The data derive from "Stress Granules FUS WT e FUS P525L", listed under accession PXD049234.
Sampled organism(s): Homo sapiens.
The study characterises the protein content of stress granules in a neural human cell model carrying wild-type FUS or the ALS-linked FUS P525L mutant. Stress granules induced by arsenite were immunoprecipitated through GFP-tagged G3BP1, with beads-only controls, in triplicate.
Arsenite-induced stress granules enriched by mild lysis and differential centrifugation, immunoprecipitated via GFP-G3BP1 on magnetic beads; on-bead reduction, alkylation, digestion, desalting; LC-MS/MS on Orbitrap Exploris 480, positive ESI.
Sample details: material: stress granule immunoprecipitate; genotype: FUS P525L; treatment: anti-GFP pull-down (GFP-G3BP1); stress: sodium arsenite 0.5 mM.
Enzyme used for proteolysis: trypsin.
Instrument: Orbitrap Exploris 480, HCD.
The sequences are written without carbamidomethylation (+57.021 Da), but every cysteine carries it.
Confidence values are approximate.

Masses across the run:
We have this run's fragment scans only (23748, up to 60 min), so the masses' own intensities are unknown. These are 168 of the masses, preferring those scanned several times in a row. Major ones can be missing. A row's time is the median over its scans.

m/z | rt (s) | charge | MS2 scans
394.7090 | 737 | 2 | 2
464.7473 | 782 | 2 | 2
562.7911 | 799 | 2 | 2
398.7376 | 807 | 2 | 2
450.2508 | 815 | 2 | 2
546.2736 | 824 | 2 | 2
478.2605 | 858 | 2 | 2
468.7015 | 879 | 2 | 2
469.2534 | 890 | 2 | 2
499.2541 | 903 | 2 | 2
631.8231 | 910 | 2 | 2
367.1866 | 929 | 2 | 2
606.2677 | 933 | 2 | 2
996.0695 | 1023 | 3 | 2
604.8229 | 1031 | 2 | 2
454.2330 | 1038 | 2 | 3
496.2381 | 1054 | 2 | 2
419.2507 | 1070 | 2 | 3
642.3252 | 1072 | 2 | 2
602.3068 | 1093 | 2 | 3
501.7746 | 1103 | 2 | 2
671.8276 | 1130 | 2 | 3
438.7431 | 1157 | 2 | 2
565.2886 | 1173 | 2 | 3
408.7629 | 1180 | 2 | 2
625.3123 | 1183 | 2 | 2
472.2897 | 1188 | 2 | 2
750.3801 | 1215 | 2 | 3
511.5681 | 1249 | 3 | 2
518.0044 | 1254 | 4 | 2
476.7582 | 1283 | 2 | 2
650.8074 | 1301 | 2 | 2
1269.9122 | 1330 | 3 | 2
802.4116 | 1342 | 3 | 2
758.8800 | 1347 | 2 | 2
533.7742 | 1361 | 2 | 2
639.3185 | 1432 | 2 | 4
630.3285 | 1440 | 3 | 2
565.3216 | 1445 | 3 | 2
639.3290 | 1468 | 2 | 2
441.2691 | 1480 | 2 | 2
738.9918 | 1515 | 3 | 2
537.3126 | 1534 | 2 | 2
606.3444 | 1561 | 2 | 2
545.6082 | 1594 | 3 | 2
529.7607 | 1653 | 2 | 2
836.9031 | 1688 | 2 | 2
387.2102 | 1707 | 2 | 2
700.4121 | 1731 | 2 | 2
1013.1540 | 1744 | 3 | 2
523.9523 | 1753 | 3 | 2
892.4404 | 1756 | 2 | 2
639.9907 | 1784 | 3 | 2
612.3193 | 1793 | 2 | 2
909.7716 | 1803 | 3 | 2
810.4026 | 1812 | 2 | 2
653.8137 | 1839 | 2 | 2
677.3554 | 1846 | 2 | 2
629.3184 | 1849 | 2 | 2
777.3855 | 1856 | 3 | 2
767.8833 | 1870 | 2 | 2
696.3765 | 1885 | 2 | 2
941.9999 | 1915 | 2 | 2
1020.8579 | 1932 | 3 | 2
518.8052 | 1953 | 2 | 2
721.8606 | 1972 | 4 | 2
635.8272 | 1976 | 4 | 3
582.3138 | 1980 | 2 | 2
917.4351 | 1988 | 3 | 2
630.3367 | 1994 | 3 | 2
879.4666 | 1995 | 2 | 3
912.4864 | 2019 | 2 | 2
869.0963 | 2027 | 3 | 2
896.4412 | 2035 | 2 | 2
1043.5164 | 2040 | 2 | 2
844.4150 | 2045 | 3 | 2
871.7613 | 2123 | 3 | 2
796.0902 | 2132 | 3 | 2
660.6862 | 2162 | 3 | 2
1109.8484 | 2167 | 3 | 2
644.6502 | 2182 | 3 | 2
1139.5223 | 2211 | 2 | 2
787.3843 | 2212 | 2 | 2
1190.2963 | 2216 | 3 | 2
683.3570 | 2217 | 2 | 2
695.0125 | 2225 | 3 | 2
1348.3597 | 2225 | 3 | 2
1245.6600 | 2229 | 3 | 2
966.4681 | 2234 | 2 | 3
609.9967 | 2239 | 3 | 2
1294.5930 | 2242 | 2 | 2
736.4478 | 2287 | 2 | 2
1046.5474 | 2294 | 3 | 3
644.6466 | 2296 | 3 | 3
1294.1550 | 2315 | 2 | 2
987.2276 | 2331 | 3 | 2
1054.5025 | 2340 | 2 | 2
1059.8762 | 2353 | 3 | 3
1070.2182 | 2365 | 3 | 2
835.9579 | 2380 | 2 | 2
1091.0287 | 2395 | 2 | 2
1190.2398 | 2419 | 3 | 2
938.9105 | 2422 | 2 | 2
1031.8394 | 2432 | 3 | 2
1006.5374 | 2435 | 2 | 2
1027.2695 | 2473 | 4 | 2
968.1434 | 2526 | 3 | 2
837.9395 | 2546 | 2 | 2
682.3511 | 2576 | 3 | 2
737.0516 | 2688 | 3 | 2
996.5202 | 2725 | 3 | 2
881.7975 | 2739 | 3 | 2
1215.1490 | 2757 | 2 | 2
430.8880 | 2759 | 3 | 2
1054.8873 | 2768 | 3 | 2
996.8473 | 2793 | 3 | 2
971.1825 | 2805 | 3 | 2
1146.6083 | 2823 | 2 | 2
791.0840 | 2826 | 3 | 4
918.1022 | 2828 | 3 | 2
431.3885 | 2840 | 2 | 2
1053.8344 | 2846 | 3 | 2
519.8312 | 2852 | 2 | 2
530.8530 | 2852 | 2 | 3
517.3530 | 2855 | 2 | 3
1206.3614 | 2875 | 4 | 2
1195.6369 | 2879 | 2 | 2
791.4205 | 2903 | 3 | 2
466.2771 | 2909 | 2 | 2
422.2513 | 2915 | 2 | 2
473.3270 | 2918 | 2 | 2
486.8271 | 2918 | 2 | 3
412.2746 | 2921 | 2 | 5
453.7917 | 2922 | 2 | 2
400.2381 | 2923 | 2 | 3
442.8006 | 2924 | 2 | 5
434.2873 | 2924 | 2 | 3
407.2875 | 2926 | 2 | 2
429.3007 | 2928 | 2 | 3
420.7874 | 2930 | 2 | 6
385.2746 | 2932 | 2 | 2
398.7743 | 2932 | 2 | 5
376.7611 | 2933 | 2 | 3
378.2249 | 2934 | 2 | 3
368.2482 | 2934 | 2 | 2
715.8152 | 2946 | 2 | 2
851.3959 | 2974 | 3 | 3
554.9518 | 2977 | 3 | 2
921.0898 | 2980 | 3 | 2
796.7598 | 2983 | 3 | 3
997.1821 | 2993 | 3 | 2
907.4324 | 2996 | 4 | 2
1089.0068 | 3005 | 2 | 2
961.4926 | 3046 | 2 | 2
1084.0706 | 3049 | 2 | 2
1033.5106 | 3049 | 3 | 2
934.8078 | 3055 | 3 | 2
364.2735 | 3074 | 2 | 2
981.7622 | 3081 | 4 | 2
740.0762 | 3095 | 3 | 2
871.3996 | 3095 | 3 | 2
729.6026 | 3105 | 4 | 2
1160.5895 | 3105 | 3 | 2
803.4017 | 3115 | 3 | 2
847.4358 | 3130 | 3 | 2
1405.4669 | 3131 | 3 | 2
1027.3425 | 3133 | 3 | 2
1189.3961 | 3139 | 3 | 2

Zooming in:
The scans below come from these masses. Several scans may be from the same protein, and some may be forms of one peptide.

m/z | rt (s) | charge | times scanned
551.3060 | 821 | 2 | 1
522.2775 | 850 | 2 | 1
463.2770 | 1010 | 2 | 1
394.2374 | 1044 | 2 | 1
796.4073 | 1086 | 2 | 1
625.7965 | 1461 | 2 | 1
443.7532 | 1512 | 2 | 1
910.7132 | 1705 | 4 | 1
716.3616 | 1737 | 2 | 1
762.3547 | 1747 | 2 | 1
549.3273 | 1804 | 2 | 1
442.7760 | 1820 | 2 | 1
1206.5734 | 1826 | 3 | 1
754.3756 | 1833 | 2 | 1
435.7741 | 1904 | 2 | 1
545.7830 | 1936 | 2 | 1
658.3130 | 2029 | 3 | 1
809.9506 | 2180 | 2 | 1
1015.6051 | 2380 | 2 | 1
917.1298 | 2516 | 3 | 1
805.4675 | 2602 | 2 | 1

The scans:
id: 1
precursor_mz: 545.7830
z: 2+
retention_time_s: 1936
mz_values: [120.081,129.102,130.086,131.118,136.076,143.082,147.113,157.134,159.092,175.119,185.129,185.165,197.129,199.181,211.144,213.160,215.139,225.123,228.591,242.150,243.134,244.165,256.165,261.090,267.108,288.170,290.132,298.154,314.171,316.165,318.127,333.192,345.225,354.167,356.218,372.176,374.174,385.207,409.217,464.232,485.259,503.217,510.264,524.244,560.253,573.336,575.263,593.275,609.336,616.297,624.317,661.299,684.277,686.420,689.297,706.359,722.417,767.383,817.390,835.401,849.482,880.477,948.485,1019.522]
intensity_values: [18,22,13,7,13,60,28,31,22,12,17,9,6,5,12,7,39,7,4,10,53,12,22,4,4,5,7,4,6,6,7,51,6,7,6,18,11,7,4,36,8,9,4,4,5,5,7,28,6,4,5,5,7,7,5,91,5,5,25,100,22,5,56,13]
Sequences that fit:
* AALELEMWK - 99%
Matched peaks: 129.102 y1-H2O; 130.086 y1-NH3; 143.082 b2; 147.113 y1; 157.134 internal AL-CO; 159.092 Imm-W; 185.129 internal AL; 215.139 internal LE-CO; 225.123 internal LE-H2O; 243.134 internal LE; 256.165 b3; 261.090 internal EM; 290.132 internal MW-CO; 314.171 internal ALE; 316.165 y2-NH3; 318.127 internal MW; 333.192 y2; 354.167 internal ELE-H2O; 356.218 internal LEL; 372.176 internal ELE; 374.174 internal LEM; 385.207 b4; 464.232 y3; 485.259 internal LELE; 503.217 internal ELEM; 510.264 y8^2+; 560.253 internal LEMW; 575.263 y4-H2O; 593.275 y4; 706.359 y5; 817.390 y6-H2O; 835.401 y6; 948.485 y7; 1019.522 y8

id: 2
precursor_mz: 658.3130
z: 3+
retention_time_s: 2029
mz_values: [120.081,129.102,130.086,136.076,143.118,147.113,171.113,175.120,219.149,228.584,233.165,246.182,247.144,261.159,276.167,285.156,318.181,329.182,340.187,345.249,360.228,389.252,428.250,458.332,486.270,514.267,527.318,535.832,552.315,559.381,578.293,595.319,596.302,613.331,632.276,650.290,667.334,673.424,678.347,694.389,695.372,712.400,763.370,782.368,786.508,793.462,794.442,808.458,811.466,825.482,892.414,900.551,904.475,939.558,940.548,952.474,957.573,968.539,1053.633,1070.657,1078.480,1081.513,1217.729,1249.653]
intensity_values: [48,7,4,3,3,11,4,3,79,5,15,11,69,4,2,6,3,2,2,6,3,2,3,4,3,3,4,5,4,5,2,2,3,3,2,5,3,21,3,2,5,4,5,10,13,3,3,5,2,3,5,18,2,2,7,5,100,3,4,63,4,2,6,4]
Sequences that fit:
* DGPHGSVLEEGLDDYLTR - 90%
Matched peaks: 136.076 Imm-Y; 175.120 y1; 276.167 y2; 389.252 y3; 552.315 y4; 632.276 b7-H2O; 650.290 b7; 667.334 y5; 763.370 b8; 782.368 y6; 892.414 b9; 952.474 y8; 1078.480 b11; 1081.513 y9
Likely interfering peptide: VFIGNLNTLVVK (2+), giving 147.113 y1; 246.182 y2; 247.144 b2; 345.249 y3; 360.228 b3; 458.332 y4; 559.381 y5; 673.424 y6; 786.508 y7; 900.551 y8; 957.573 y9; 1070.657 y10; 1217.729 y11

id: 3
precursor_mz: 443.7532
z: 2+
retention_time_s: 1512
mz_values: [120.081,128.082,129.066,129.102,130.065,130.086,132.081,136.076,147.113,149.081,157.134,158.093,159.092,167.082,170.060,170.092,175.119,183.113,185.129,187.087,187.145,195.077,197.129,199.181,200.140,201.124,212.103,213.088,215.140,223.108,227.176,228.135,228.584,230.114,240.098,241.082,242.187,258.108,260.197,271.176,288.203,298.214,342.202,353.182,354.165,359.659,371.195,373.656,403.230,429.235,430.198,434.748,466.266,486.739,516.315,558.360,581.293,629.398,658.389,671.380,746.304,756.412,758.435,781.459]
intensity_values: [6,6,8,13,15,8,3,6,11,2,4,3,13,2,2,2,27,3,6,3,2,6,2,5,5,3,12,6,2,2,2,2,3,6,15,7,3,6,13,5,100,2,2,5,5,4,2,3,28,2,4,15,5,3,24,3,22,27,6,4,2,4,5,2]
Sequences that fit:
* QELLDIR - 98%
Matched peaks: 158.093 y1-NH3; 175.119 y1; 199.181 internal LL-CO; 227.176 internal LL; 230.114 a2; 240.098 b2-H2O; 241.082 b2-NH3; 258.108 b2; 271.176 y2-NH3; 288.203 y2; 342.202 internal LLD; 353.182 b3-H2O; 354.165 b3-NH3; 371.195 b3; 403.230 y3; 434.748 precursor-H2O^2+; 466.266 b4-H2O; 516.315 y4; 581.293 b5-H2O; 629.398 y5; 758.435 y6

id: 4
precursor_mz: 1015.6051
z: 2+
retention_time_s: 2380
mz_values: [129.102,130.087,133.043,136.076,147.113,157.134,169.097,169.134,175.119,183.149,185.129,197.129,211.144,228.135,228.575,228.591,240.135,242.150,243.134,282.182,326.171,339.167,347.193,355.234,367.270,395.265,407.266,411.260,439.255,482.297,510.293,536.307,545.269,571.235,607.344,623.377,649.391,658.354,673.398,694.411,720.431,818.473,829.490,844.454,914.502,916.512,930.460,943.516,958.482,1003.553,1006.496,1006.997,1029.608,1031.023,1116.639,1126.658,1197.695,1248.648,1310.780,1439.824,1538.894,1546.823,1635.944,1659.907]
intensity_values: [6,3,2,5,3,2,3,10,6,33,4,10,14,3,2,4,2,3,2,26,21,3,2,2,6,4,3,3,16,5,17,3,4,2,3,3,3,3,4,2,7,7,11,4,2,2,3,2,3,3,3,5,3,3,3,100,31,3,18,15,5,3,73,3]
Sequences that fit:
* LAPIPVELAPTVGVSVALQR - 99%
Matched peaks: 157.134 a2; 169.097 internal AP; 169.134 internal PV-CO; 175.119 y1; 183.149 internal PI-CO; 185.129 b2; 197.129 internal PV; 211.144 internal PI; 242.150 internal LQ; 243.134 internal EL; 282.182 b3; 326.171 internal PVE; 367.270 a4; 395.265 b4; 407.266 internal PIPV; 439.255 internal IPVE; 510.293 internal PVELA; 536.307 internal PIPVE; 607.344 internal PVELAP; 649.391 internal PIPVEL; 673.398 y6; 720.431 b7; 818.473 y16^2+; 829.490 y8; 1029.608 y10; 1126.658 y11; 1197.695 y12; 1310.780 y13; 1439.824 y14; 1538.894 y15; 1635.944 y16

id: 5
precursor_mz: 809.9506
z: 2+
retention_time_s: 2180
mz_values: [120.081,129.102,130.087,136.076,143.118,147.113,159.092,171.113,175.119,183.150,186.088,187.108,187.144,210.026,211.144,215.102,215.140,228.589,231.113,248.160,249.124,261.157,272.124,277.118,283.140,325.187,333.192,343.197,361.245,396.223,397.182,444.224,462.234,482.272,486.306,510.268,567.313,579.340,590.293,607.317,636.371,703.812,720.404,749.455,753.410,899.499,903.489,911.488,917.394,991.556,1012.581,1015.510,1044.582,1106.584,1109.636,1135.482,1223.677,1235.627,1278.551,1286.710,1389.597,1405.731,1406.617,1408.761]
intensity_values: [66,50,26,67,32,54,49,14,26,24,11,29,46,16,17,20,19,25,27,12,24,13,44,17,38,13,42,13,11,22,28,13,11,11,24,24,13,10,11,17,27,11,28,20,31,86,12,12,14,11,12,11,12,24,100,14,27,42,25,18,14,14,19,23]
Sequences that fit:
* LPGQNPLPLNLEWK - 99%
Matched peaks: 129.102 y1-H2O; 130.087 y1-NH3; 147.113 y1; 159.092 Imm-W; 183.150 a2; 211.144 b2; 283.140 internal PGQ; 325.187 internal NPL; 333.192 y2; 396.223 b4; 397.182 internal PGQN; 444.224 y3-H2O; 462.234 y3; 482.272 a5; 510.268 b5; 567.313 internal PLNLE; 590.293 b6-NH3; 607.317 b6; 720.404 b7; 753.410 y13^2+; 899.499 y7; 1012.581 y8; 1044.582 b10; 1109.636 y9; 1223.677 y10; 1286.710 b12; 1408.761 y12

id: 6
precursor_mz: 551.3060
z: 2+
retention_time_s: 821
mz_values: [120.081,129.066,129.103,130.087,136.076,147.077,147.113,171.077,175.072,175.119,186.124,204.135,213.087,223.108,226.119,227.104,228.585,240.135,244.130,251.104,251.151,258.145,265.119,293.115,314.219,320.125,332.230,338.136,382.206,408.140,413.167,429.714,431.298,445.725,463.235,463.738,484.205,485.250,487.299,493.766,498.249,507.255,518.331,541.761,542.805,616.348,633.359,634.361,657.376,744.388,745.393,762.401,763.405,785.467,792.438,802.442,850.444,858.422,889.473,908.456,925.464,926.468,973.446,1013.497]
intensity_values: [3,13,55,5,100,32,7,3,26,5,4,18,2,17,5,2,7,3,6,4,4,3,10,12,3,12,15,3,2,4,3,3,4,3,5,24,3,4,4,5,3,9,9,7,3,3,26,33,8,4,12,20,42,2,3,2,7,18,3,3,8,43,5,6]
Sequences that fit:
* STQKPLHYK - 98%
Matched peaks: 129.103 y1-H2O; 130.087 y1-NH3; 136.076 Imm-Y; 147.113 y1; 171.077 b2-H2O; 657.376 y5; 785.467 y6; 792.438 b7

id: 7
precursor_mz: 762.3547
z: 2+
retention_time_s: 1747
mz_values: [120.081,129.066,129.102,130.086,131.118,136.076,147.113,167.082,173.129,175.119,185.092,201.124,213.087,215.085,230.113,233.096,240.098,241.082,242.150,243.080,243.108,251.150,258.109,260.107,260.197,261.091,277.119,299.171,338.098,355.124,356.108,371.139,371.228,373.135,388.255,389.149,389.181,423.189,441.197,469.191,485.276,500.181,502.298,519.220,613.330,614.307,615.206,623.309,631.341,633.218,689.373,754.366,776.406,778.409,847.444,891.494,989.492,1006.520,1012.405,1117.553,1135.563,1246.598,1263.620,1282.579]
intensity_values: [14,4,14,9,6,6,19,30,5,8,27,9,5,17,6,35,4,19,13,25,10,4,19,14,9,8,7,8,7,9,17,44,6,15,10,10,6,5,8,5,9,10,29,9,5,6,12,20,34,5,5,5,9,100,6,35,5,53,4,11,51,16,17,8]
Sequences that fit:
* EMQEDIFENQLK - 99%
Matched peaks: 120.081 Imm-F; 129.102 y1-H2O; 130.086 y1-NH3; 147.113 y1; 230.113 internal QE-CO; 233.096 a2; 240.098 internal QE-H2O; 242.150 internal QL; 243.080 b2-H2O; 243.108 internal NQ; 258.109 internal QE; 260.107 internal MQ; 260.197 y2; 261.091 b2; 277.119 internal FE; 355.124 internal QED-H2O; 371.139 b3-H2O; 371.228 y3-NH3; 373.135 internal QED; 388.255 y3; 389.149 b3; 485.276 y4-NH3; 500.181 b4-H2O; 502.298 y4; 519.220 internal FENQ; 613.330 y5-H2O; 615.206 b5-H2O; 623.309 y10-H2O^2+; 631.341 y5; 633.218 b5; 778.409 y6; 891.494 y7; 989.492 y8-NH3; 1006.520 y8; 1117.553 y9-H2O; 1135.563 y9; 1246.598 y10-NH3; 1263.620 y10

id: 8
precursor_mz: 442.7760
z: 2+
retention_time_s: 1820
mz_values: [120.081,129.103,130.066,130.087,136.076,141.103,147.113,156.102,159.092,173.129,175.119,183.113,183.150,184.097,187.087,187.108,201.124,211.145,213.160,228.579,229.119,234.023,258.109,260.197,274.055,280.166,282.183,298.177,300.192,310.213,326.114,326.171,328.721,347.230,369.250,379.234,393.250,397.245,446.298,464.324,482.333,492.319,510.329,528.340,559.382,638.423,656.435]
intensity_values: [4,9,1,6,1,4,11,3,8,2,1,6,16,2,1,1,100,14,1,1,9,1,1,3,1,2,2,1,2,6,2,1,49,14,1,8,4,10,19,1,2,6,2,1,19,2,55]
Sequences that fit:
* DLPLVSIK - 99%
Matched peaks: 129.103 y1-H2O; 130.087 y1-NH3; 147.113 y1; 183.150 internal LP-CO; 187.108 internal VS; 201.124 a2; 211.145 internal LP; 213.160 internal LV; 229.119 b2; 260.197 y2; 282.183 internal LVS-H2O; 298.177 a3; 300.192 internal LVS; 310.213 internal PLV; 326.171 b3; 328.721 y6^2+; 347.230 y3; 397.245 internal PLVS; 446.298 y4; 510.329 internal PLVSI; 559.382 y5; 638.423 y6-H2O; 656.435 y6

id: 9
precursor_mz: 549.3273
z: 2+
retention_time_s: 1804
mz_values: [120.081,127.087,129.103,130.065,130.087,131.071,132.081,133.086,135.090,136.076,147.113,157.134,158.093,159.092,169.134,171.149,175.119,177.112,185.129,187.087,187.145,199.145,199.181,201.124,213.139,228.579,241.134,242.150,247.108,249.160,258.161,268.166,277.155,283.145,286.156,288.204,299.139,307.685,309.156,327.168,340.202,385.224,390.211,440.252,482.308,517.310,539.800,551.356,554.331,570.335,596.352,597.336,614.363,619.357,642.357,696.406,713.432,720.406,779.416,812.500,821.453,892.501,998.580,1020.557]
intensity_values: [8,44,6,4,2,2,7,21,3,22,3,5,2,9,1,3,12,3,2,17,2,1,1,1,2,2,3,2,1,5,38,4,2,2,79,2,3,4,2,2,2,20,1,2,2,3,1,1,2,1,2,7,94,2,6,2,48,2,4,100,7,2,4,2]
Sequences that fit:
* VWVVPTQLR - 99%
Matched peaks: 158.093 y1-NH3; 159.092 Imm-W; 171.149 internal VV-CO; 175.119 y1; 199.145 internal VV; 242.150 internal QL; 258.161 a2; 286.156 b2; 288.204 y2; 307.685 y5^2+; 309.156 internal PTQ-H2O; 327.168 internal PTQ; 385.224 b3; 440.252 internal PTQL; 517.310 y4; 596.352 y5-H2O; 597.336 y5-NH3; 614.363 y5; 696.406 y6-NH3; 713.432 y6; 812.500 y7; 998.580 y8

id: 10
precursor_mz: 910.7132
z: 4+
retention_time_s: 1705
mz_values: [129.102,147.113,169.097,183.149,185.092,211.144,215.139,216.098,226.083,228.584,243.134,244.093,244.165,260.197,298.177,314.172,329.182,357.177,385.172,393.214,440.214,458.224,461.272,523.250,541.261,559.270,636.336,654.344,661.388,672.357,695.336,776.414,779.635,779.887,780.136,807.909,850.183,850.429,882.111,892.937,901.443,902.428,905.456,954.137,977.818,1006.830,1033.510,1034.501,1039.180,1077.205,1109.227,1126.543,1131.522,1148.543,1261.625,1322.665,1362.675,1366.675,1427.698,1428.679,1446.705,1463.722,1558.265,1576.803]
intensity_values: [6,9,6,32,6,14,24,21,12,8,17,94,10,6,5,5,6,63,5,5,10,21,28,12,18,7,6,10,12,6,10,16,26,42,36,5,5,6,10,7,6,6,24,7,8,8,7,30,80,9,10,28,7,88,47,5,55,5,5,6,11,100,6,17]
Sequences that fit:
* ELAPLPSAESPAGRPDGGLGGEAALQNCPRPEISPK at M+1 - 90%
Matched peaks: 129.102 y1-H2O; 147.113 y1; 215.139 a2; 243.134 b2; 244.165 y2; 314.172 b3; 393.214 b4-H2O; 882.111 y26^3+; 954.137 y28^3+; 977.818 y29^3+; 1006.830 y30^3+; 1039.180 y31^3+; 1109.227 y33^3+; 1322.665 y26^2+; 1558.265 y31^2+

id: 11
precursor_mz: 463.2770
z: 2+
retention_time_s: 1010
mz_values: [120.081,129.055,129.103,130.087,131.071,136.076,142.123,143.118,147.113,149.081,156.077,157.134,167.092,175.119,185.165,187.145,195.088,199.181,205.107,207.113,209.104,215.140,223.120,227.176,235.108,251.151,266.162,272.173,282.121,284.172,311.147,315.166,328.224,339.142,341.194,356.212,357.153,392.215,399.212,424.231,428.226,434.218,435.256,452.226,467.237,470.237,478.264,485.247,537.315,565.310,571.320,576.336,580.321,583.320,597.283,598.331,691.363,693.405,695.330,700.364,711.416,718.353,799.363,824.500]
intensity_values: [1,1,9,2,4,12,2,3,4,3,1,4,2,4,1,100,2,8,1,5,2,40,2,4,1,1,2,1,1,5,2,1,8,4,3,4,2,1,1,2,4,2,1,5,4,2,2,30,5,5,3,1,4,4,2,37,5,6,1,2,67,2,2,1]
Sequences that fit:
* TIILGSGHK - 99%
Matched peaks: 129.103 y1-H2O; 130.087 y1-NH3; 147.113 y1; 167.092 internal GH-CO; 187.145 a2; 195.088 internal GH; 199.181 internal II-CO; 215.140 b2; 227.176 internal II; 266.162 y2-H2O; 282.121 internal SGH; 284.172 y2; 315.166 internal LGSG; 328.224 b3; 339.142 internal GSGH; 341.194 y3; 356.212 y7^2+; 428.226 y4; 467.237 y5-H2O; 485.247 y5; 580.321 y6-H2O; 598.331 y6; 693.405 y7-H2O; 711.416 y7; 824.500 y8

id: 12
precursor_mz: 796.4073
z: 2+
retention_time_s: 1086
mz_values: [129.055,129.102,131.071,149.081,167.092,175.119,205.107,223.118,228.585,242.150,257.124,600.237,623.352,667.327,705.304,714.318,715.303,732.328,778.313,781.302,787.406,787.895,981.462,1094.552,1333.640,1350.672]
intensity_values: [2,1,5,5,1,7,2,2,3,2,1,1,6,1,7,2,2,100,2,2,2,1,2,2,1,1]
Sequences that fit:
* LQQQLNDAENKYK - 90%
Matched peaks: 129.102 y1-H2O; 242.150 b2; 667.327 y11-NH3^2+; 787.406 precursor-H2O^2+; 787.895 precursor-NH3^2+; 981.462 y8; 1094.552 y9; 1333.640 y11-NH3; 1350.672 y11

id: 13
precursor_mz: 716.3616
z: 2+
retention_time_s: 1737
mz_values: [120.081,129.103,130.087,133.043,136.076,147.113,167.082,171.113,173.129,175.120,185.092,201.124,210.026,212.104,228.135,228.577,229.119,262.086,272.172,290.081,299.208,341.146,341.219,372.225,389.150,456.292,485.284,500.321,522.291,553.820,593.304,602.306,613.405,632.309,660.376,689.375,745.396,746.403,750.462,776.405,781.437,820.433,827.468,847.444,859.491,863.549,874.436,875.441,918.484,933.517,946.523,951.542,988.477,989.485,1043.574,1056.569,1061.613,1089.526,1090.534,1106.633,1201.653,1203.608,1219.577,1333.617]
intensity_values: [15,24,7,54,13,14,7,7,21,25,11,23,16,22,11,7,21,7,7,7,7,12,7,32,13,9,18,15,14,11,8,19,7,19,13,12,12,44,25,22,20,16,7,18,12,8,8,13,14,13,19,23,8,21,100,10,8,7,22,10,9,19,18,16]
Sequences that fit:
* VECPSLSEEILR - 99%
Matched peaks: 133.043 Imm-C(cam); 175.120 y1; 201.124 a2; 229.119 b2; 389.150 b3; 522.291 y9^2+; 593.304 y10-H2O^2+; 602.306 y10^2+; 746.403 y6; 859.491 y7; 946.523 y8; 1043.574 y9; 1203.608 y10

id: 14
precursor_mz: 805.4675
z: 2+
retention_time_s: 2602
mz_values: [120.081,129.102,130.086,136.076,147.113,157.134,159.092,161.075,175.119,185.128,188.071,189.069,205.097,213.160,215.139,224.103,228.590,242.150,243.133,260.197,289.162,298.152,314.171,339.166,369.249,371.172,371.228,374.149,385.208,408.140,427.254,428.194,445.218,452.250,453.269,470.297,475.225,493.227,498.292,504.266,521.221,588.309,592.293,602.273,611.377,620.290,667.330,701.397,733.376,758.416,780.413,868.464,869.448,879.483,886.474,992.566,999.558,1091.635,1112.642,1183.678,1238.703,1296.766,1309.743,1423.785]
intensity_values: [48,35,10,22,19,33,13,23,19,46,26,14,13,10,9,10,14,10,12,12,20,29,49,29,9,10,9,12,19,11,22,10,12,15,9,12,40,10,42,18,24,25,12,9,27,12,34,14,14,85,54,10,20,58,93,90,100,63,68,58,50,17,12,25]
Sequences that fit:
* ALELALLQGLLGENR - 99%
Matched peaks: 157.134 a2; 175.119 y1; 185.128 b2; 215.139 internal LE-CO; 242.150 internal LQ; 243.133 internal LE; 289.162 y2; 314.171 b3; 427.254 b4; 470.297 a5; 475.225 y4; 498.292 b5; 588.309 y5; 611.377 b6; 701.397 y6; 758.416 y7; 868.464 y8-H2O; 869.448 y8-NH3; 886.474 y8; 999.558 y9; 1112.642 y10; 1183.678 y11; 1296.766 y12
Likely interfering peptide: GMGGAFVLVLYDEIK (2+), giving 147.113 y1; 189.069 b2; 260.197 y2; 374.149 b5; 504.266 y4; 521.221 b6; 620.290 b7; 667.330 y5; 780.413 y6; 879.483 y7; 992.566 y8; 1091.635 y9; 1238.703 y10; 1309.743 y11; 1423.785 y13

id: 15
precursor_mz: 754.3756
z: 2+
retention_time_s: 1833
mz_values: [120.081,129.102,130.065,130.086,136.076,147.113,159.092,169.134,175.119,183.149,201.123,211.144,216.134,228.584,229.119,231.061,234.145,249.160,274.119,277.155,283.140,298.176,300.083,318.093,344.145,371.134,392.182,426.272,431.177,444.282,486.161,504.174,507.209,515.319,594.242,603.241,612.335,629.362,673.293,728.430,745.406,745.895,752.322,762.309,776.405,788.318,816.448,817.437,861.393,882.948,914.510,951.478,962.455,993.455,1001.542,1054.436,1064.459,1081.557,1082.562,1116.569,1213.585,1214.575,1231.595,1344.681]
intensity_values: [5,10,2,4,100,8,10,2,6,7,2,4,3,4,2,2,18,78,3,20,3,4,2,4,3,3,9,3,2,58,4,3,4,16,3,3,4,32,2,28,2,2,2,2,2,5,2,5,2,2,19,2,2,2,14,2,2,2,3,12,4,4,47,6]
Sequences that fit:
* YLDDSWVNAPISK - 99%
Matched peaks: 129.102 y1-H2O; 130.086 y1-NH3; 136.076 Imm-Y; 147.113 y1; 159.092 Imm-W; 183.149 internal PI-CO; 201.123 internal IS; 211.144 internal PI; 216.134 y2-H2O; 229.119 internal LD; 231.061 internal DD; 234.145 y2; 249.160 a2; 274.119 internal SW; 277.155 b2; 283.140 internal NAP; 298.176 internal PIS; 300.083 internal DDS-H2O; 318.093 internal DDS; 344.145 internal LDD; 392.182 b3; 426.272 y4-H2O; 431.177 internal LDDS; 444.282 y4; 504.174 internal DDSW; 507.209 b4; 515.319 y5; 594.242 b5; 612.335 y6-NH3; 629.362 y6; 728.430 y7; 762.309 b6-H2O; 914.510 y8; 1001.542 y9; 1064.459 b9; 1116.569 y10; 1213.585 y11-H2O; 1214.575 y11-NH3; 1231.595 y11; 1344.681 y12

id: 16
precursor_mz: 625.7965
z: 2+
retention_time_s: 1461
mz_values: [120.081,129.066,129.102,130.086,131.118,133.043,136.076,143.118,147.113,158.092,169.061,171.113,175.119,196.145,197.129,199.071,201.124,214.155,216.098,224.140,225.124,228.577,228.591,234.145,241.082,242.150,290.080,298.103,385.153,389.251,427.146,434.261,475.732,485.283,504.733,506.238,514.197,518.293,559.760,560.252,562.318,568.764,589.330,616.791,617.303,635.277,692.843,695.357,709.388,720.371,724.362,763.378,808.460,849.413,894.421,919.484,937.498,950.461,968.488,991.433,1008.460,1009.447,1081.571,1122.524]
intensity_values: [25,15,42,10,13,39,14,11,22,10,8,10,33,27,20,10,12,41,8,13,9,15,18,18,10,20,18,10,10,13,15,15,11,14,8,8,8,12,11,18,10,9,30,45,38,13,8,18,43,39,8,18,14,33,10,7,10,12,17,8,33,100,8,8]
Sequences that fit:
* QICEMAELTR - 99%
Matched peaks: 133.043 Imm-C(cam); 158.092 y1-NH3; 175.119 y1; 214.155 a2; 224.140 b2-H2O; 225.124 b2-NH3; 242.150 b2; 385.153 b3-NH3; 389.251 y3; 514.197 b4-NH3; 518.293 y4; 589.330 y5; 616.791 precursor-H2O^2+; 720.371 y6; 849.413 y7; 991.433 y8-H2O; 1009.447 y8; 1122.524 y9

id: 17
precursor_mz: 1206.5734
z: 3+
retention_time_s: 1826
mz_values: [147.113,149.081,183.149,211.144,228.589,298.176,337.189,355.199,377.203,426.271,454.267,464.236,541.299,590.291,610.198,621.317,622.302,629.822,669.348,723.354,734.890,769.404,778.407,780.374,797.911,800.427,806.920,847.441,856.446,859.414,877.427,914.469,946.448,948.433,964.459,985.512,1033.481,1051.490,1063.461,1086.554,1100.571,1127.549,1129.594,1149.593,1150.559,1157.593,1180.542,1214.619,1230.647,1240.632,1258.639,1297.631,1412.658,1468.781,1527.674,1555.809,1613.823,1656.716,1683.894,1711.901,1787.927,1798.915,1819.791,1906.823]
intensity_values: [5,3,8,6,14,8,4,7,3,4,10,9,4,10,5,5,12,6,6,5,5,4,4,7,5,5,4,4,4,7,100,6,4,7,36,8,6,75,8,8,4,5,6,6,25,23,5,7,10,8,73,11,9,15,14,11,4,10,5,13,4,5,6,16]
Sequences that fit:
* GTSTSRPLNATATPLSGVSYEDDFVSSPGTGTSTEK - 99%
Matched peaks: 147.113 y1; 183.149 internal PL-CO; 211.144 internal PL; 298.176 internal PLS; 355.199 internal PLSG; 377.203 y3; 454.267 internal PLSGV; 464.236 y4; 541.299 internal PLSGVS; 590.291 b6; 621.317 b13-NH3^2+; 622.302 y6; 629.822 b13^2+; 669.348 b14-H2O^2+; 723.354 y7; 734.890 b15^2+; 769.404 b16-H2O^2+; 778.407 b16^2+; 780.374 y8; 797.911 b17-H2O^2+; 800.427 b8; 806.920 b17^2+; 847.441 b18-H2O^2+; 856.446 b18^2+; 859.414 y9-H2O; 877.427 y9; 914.469 b9; 946.448 y10-H2O; 964.459 y10; 985.512 b10; 1033.481 y11-H2O; 1051.490 y11; 1086.554 b11; 1129.594 a12; 1150.559 y12; 1157.593 b12; 1180.542 y23^2+; 1230.647 a13; 1240.632 b13-H2O; 1258.639 b13; 1297.631 y13; 1412.658 y14; 1468.781 b15; 1527.674 y15; 1555.809 b16; 1656.716 y16; 1683.894 a18; 1711.901 b18; 1798.915 b19; 1819.791 y17; 1906.823 y18

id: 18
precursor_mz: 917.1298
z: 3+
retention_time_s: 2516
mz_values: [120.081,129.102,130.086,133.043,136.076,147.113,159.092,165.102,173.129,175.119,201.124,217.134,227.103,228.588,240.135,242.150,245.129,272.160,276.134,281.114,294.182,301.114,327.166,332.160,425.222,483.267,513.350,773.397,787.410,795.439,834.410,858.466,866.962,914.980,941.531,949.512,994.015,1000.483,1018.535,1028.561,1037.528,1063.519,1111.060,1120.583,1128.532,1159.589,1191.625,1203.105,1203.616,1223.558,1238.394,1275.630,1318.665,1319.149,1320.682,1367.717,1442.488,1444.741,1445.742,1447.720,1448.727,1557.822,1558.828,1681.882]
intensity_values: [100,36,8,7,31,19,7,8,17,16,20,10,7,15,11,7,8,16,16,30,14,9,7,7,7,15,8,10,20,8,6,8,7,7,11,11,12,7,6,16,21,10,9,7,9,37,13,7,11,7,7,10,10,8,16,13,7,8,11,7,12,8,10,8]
Sequences that fit:
* LSGSSPFSSAFNSLSLDKESGLLMFK - 99%
Matched peaks: 120.081 Imm-F; 129.102 y1-H2O; 130.086 y1-NH3; 147.113 y1; 173.129 a2; 201.124 b2; 240.135 b3-H2O; 294.182 y2; 327.166 b4-H2O; 332.160 internal SPF; 425.222 y3; 795.439 y7; 914.980 y16^2+; 994.015 y18^2+; 1037.528 y19^2+; 1111.060 y20^2+; 1159.589 y21^2+; 1203.105 y22^2+; 1203.616 y22^2+ isotope; 1367.717 y12; 1681.882 y15

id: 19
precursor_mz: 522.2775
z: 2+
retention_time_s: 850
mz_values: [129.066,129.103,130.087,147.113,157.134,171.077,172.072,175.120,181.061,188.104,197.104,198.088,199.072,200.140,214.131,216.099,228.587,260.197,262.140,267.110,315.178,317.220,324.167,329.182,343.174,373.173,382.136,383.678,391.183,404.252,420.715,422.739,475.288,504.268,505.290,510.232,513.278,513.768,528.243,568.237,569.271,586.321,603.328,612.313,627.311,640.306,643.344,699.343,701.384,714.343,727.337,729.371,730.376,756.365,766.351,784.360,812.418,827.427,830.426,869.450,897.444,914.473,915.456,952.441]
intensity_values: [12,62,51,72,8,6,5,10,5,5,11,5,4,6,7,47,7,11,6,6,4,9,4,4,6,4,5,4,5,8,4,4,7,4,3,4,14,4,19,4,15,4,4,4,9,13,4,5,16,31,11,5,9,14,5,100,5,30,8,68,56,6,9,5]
Sequences that fit:
* GREPEASGLK - 99%
Matched peaks: 129.103 y1-H2O; 130.087 y1-NH3; 147.113 y1; 197.104 b2-NH3; 198.088 internal ASG-H2O; 214.131 b2; 216.099 internal ASG; 260.197 y2; 315.178 a3; 317.220 y3; 329.182 internal ASGL; 343.174 b3; 383.678 b8-H2O^2+; 404.252 y4; 475.288 y5; 513.278 precursor-H2O^2+; 513.768 precursor-NH3^2+; 569.271 b5; 586.321 y6-H2O; 612.313 a6; 640.306 b6; 699.343 a7; 701.384 y7; 727.337 b7; 756.365 a8; 766.351 b8-H2O; 784.360 b8; 812.418 y8-H2O; 830.426 y8; 869.450 a9; 897.444 b9

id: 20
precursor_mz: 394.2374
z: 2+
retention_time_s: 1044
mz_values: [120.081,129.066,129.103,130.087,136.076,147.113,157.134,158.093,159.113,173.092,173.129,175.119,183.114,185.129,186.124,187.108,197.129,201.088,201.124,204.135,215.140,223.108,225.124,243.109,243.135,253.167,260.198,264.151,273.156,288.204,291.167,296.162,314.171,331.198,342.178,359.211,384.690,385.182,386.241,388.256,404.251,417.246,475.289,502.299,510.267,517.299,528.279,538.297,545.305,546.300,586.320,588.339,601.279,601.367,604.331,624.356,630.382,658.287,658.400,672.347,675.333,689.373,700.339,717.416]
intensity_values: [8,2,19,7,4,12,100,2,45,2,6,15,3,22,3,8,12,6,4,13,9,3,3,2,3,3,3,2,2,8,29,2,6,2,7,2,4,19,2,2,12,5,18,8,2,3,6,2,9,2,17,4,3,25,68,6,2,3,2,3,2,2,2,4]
Sequences that fit:
* SVVNQLK - 99%
Matched peaks: 129.103 y1-H2O; 130.087 y1-NH3; 147.113 y1; 159.113 a2; 187.108 b2; 260.198 y2; 388.256 y3; 502.299 y4; 510.267 b5-H2O; 528.279 b5; 601.367 y5
Likely interfering peptide: AIEALSGK (2+), giving 185.129 b2; 204.135 y2; 291.167 y3; 314.171 b3; 404.251 y4; 475.289 y5; 604.331 y6; 717.416 y7

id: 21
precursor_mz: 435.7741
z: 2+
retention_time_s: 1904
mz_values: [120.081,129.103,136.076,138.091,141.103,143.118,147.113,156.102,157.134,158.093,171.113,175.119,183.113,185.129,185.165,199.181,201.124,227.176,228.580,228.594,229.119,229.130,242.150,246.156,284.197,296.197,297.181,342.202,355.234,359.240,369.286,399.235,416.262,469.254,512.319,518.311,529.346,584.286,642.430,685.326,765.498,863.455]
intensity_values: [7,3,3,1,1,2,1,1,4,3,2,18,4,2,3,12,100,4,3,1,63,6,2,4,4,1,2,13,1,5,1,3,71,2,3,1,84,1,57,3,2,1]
Sequences that fit:
* DLLLGIAR - 99%
Matched peaks: 143.118 internal LG-CO; 157.134 internal IA-CO; 158.093 y1-NH3; 171.113 internal LG; 175.119 y1; 185.129 internal IA; 199.181 internal LL-CO; 201.124 a2; 227.176 internal LL; 229.119 b2; 229.130 y2-NH3; 242.150 internal GIA; 246.156 y2; 284.197 internal LLG; 342.202 b3; 355.234 internal LGIA; 359.240 y3; 399.235 y4-NH3; 416.262 y4; 512.319 y5-NH3; 529.346 y5; 642.430 y6

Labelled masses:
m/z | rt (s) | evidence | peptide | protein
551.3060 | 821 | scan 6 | STQKPLHYK | PPIG
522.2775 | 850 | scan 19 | GREPEASGLK | RRP1B
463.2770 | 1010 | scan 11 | TIILGSGHK | CEP78
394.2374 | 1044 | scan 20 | SVVNQLK | CEP350
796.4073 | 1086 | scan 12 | LQQQLNDAENKYK | CEP120
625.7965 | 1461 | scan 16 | QICEMAELTR | CEP350
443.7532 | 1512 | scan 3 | QELLDIR | CEP120 (or a close relative)
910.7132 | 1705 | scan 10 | ELAPLPSAESPAGRPDGGLGGEAALQNCPRPEISPK at M+1 | NYNRIN
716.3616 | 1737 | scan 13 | VECPSLSEEILR | NYNRIN
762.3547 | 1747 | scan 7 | EMQEDIFENQLK | CEP120
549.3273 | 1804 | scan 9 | VWVVPTQLR | NYNRIN
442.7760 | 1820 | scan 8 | DLPLVSIK | CEP78
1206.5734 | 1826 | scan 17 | GTSTSRPLNATATPLSGVSYEDDFVSSPGTGTSTEK | CEP350
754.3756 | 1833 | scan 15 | YLDDSWVNAPISK | CEP350
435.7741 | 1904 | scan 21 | DLLLGIAR | CEP120
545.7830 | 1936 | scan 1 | AALELEMWK | CEP120
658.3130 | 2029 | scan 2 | DGPHGSVLEEGLDDYLTR | CEP120
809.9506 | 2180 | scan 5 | LPGQNPLPLNLEWK | NYNRIN
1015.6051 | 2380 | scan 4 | LAPIPVELAPTVGVSVALQR | CEP120
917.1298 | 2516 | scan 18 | LSGSSPFSSAFNSLSLDKESGLLMFK | NYNRIN
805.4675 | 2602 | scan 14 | ALELALLQGLLGENR | NYNRIN

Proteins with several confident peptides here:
- Scans 1, 2, 3, 4, 7, 12 and 21: 7 peptides of Centrosomal protein of 120 kDa (CEP120, Q8N960). These scans cover residues 321-340, 543-550, 653-673, 783-795, 898-904 and 930-947 of its 986 residues. 1 of the peptides could also come from a close relative.
- Scans 5, 9, 10, 13, 14 and 18: 6 peptides of Protein NYNRIN (NYNRIN, Q9P2P1). These scans cover residues 404-417, 420-455, 1029-1040, 1269-1283, 1501-1526 and 1533-1541 of its 1898 residues.
- Scans 8 and 11: 2 peptides of Centrosomal protein of 78 kDa (CEP78, Q5JTW2). These scans cover residues 67-74 and 341-349 of its 689 residues.
- Scans 15, 16, 17 and 20: 4 peptides of Centrosome-associated protein 350 (CEP350, Q5VT06). These scans cover residues 82-94, 1087-1122, 1451-1460 and 2066-2072 of its 3117 residues.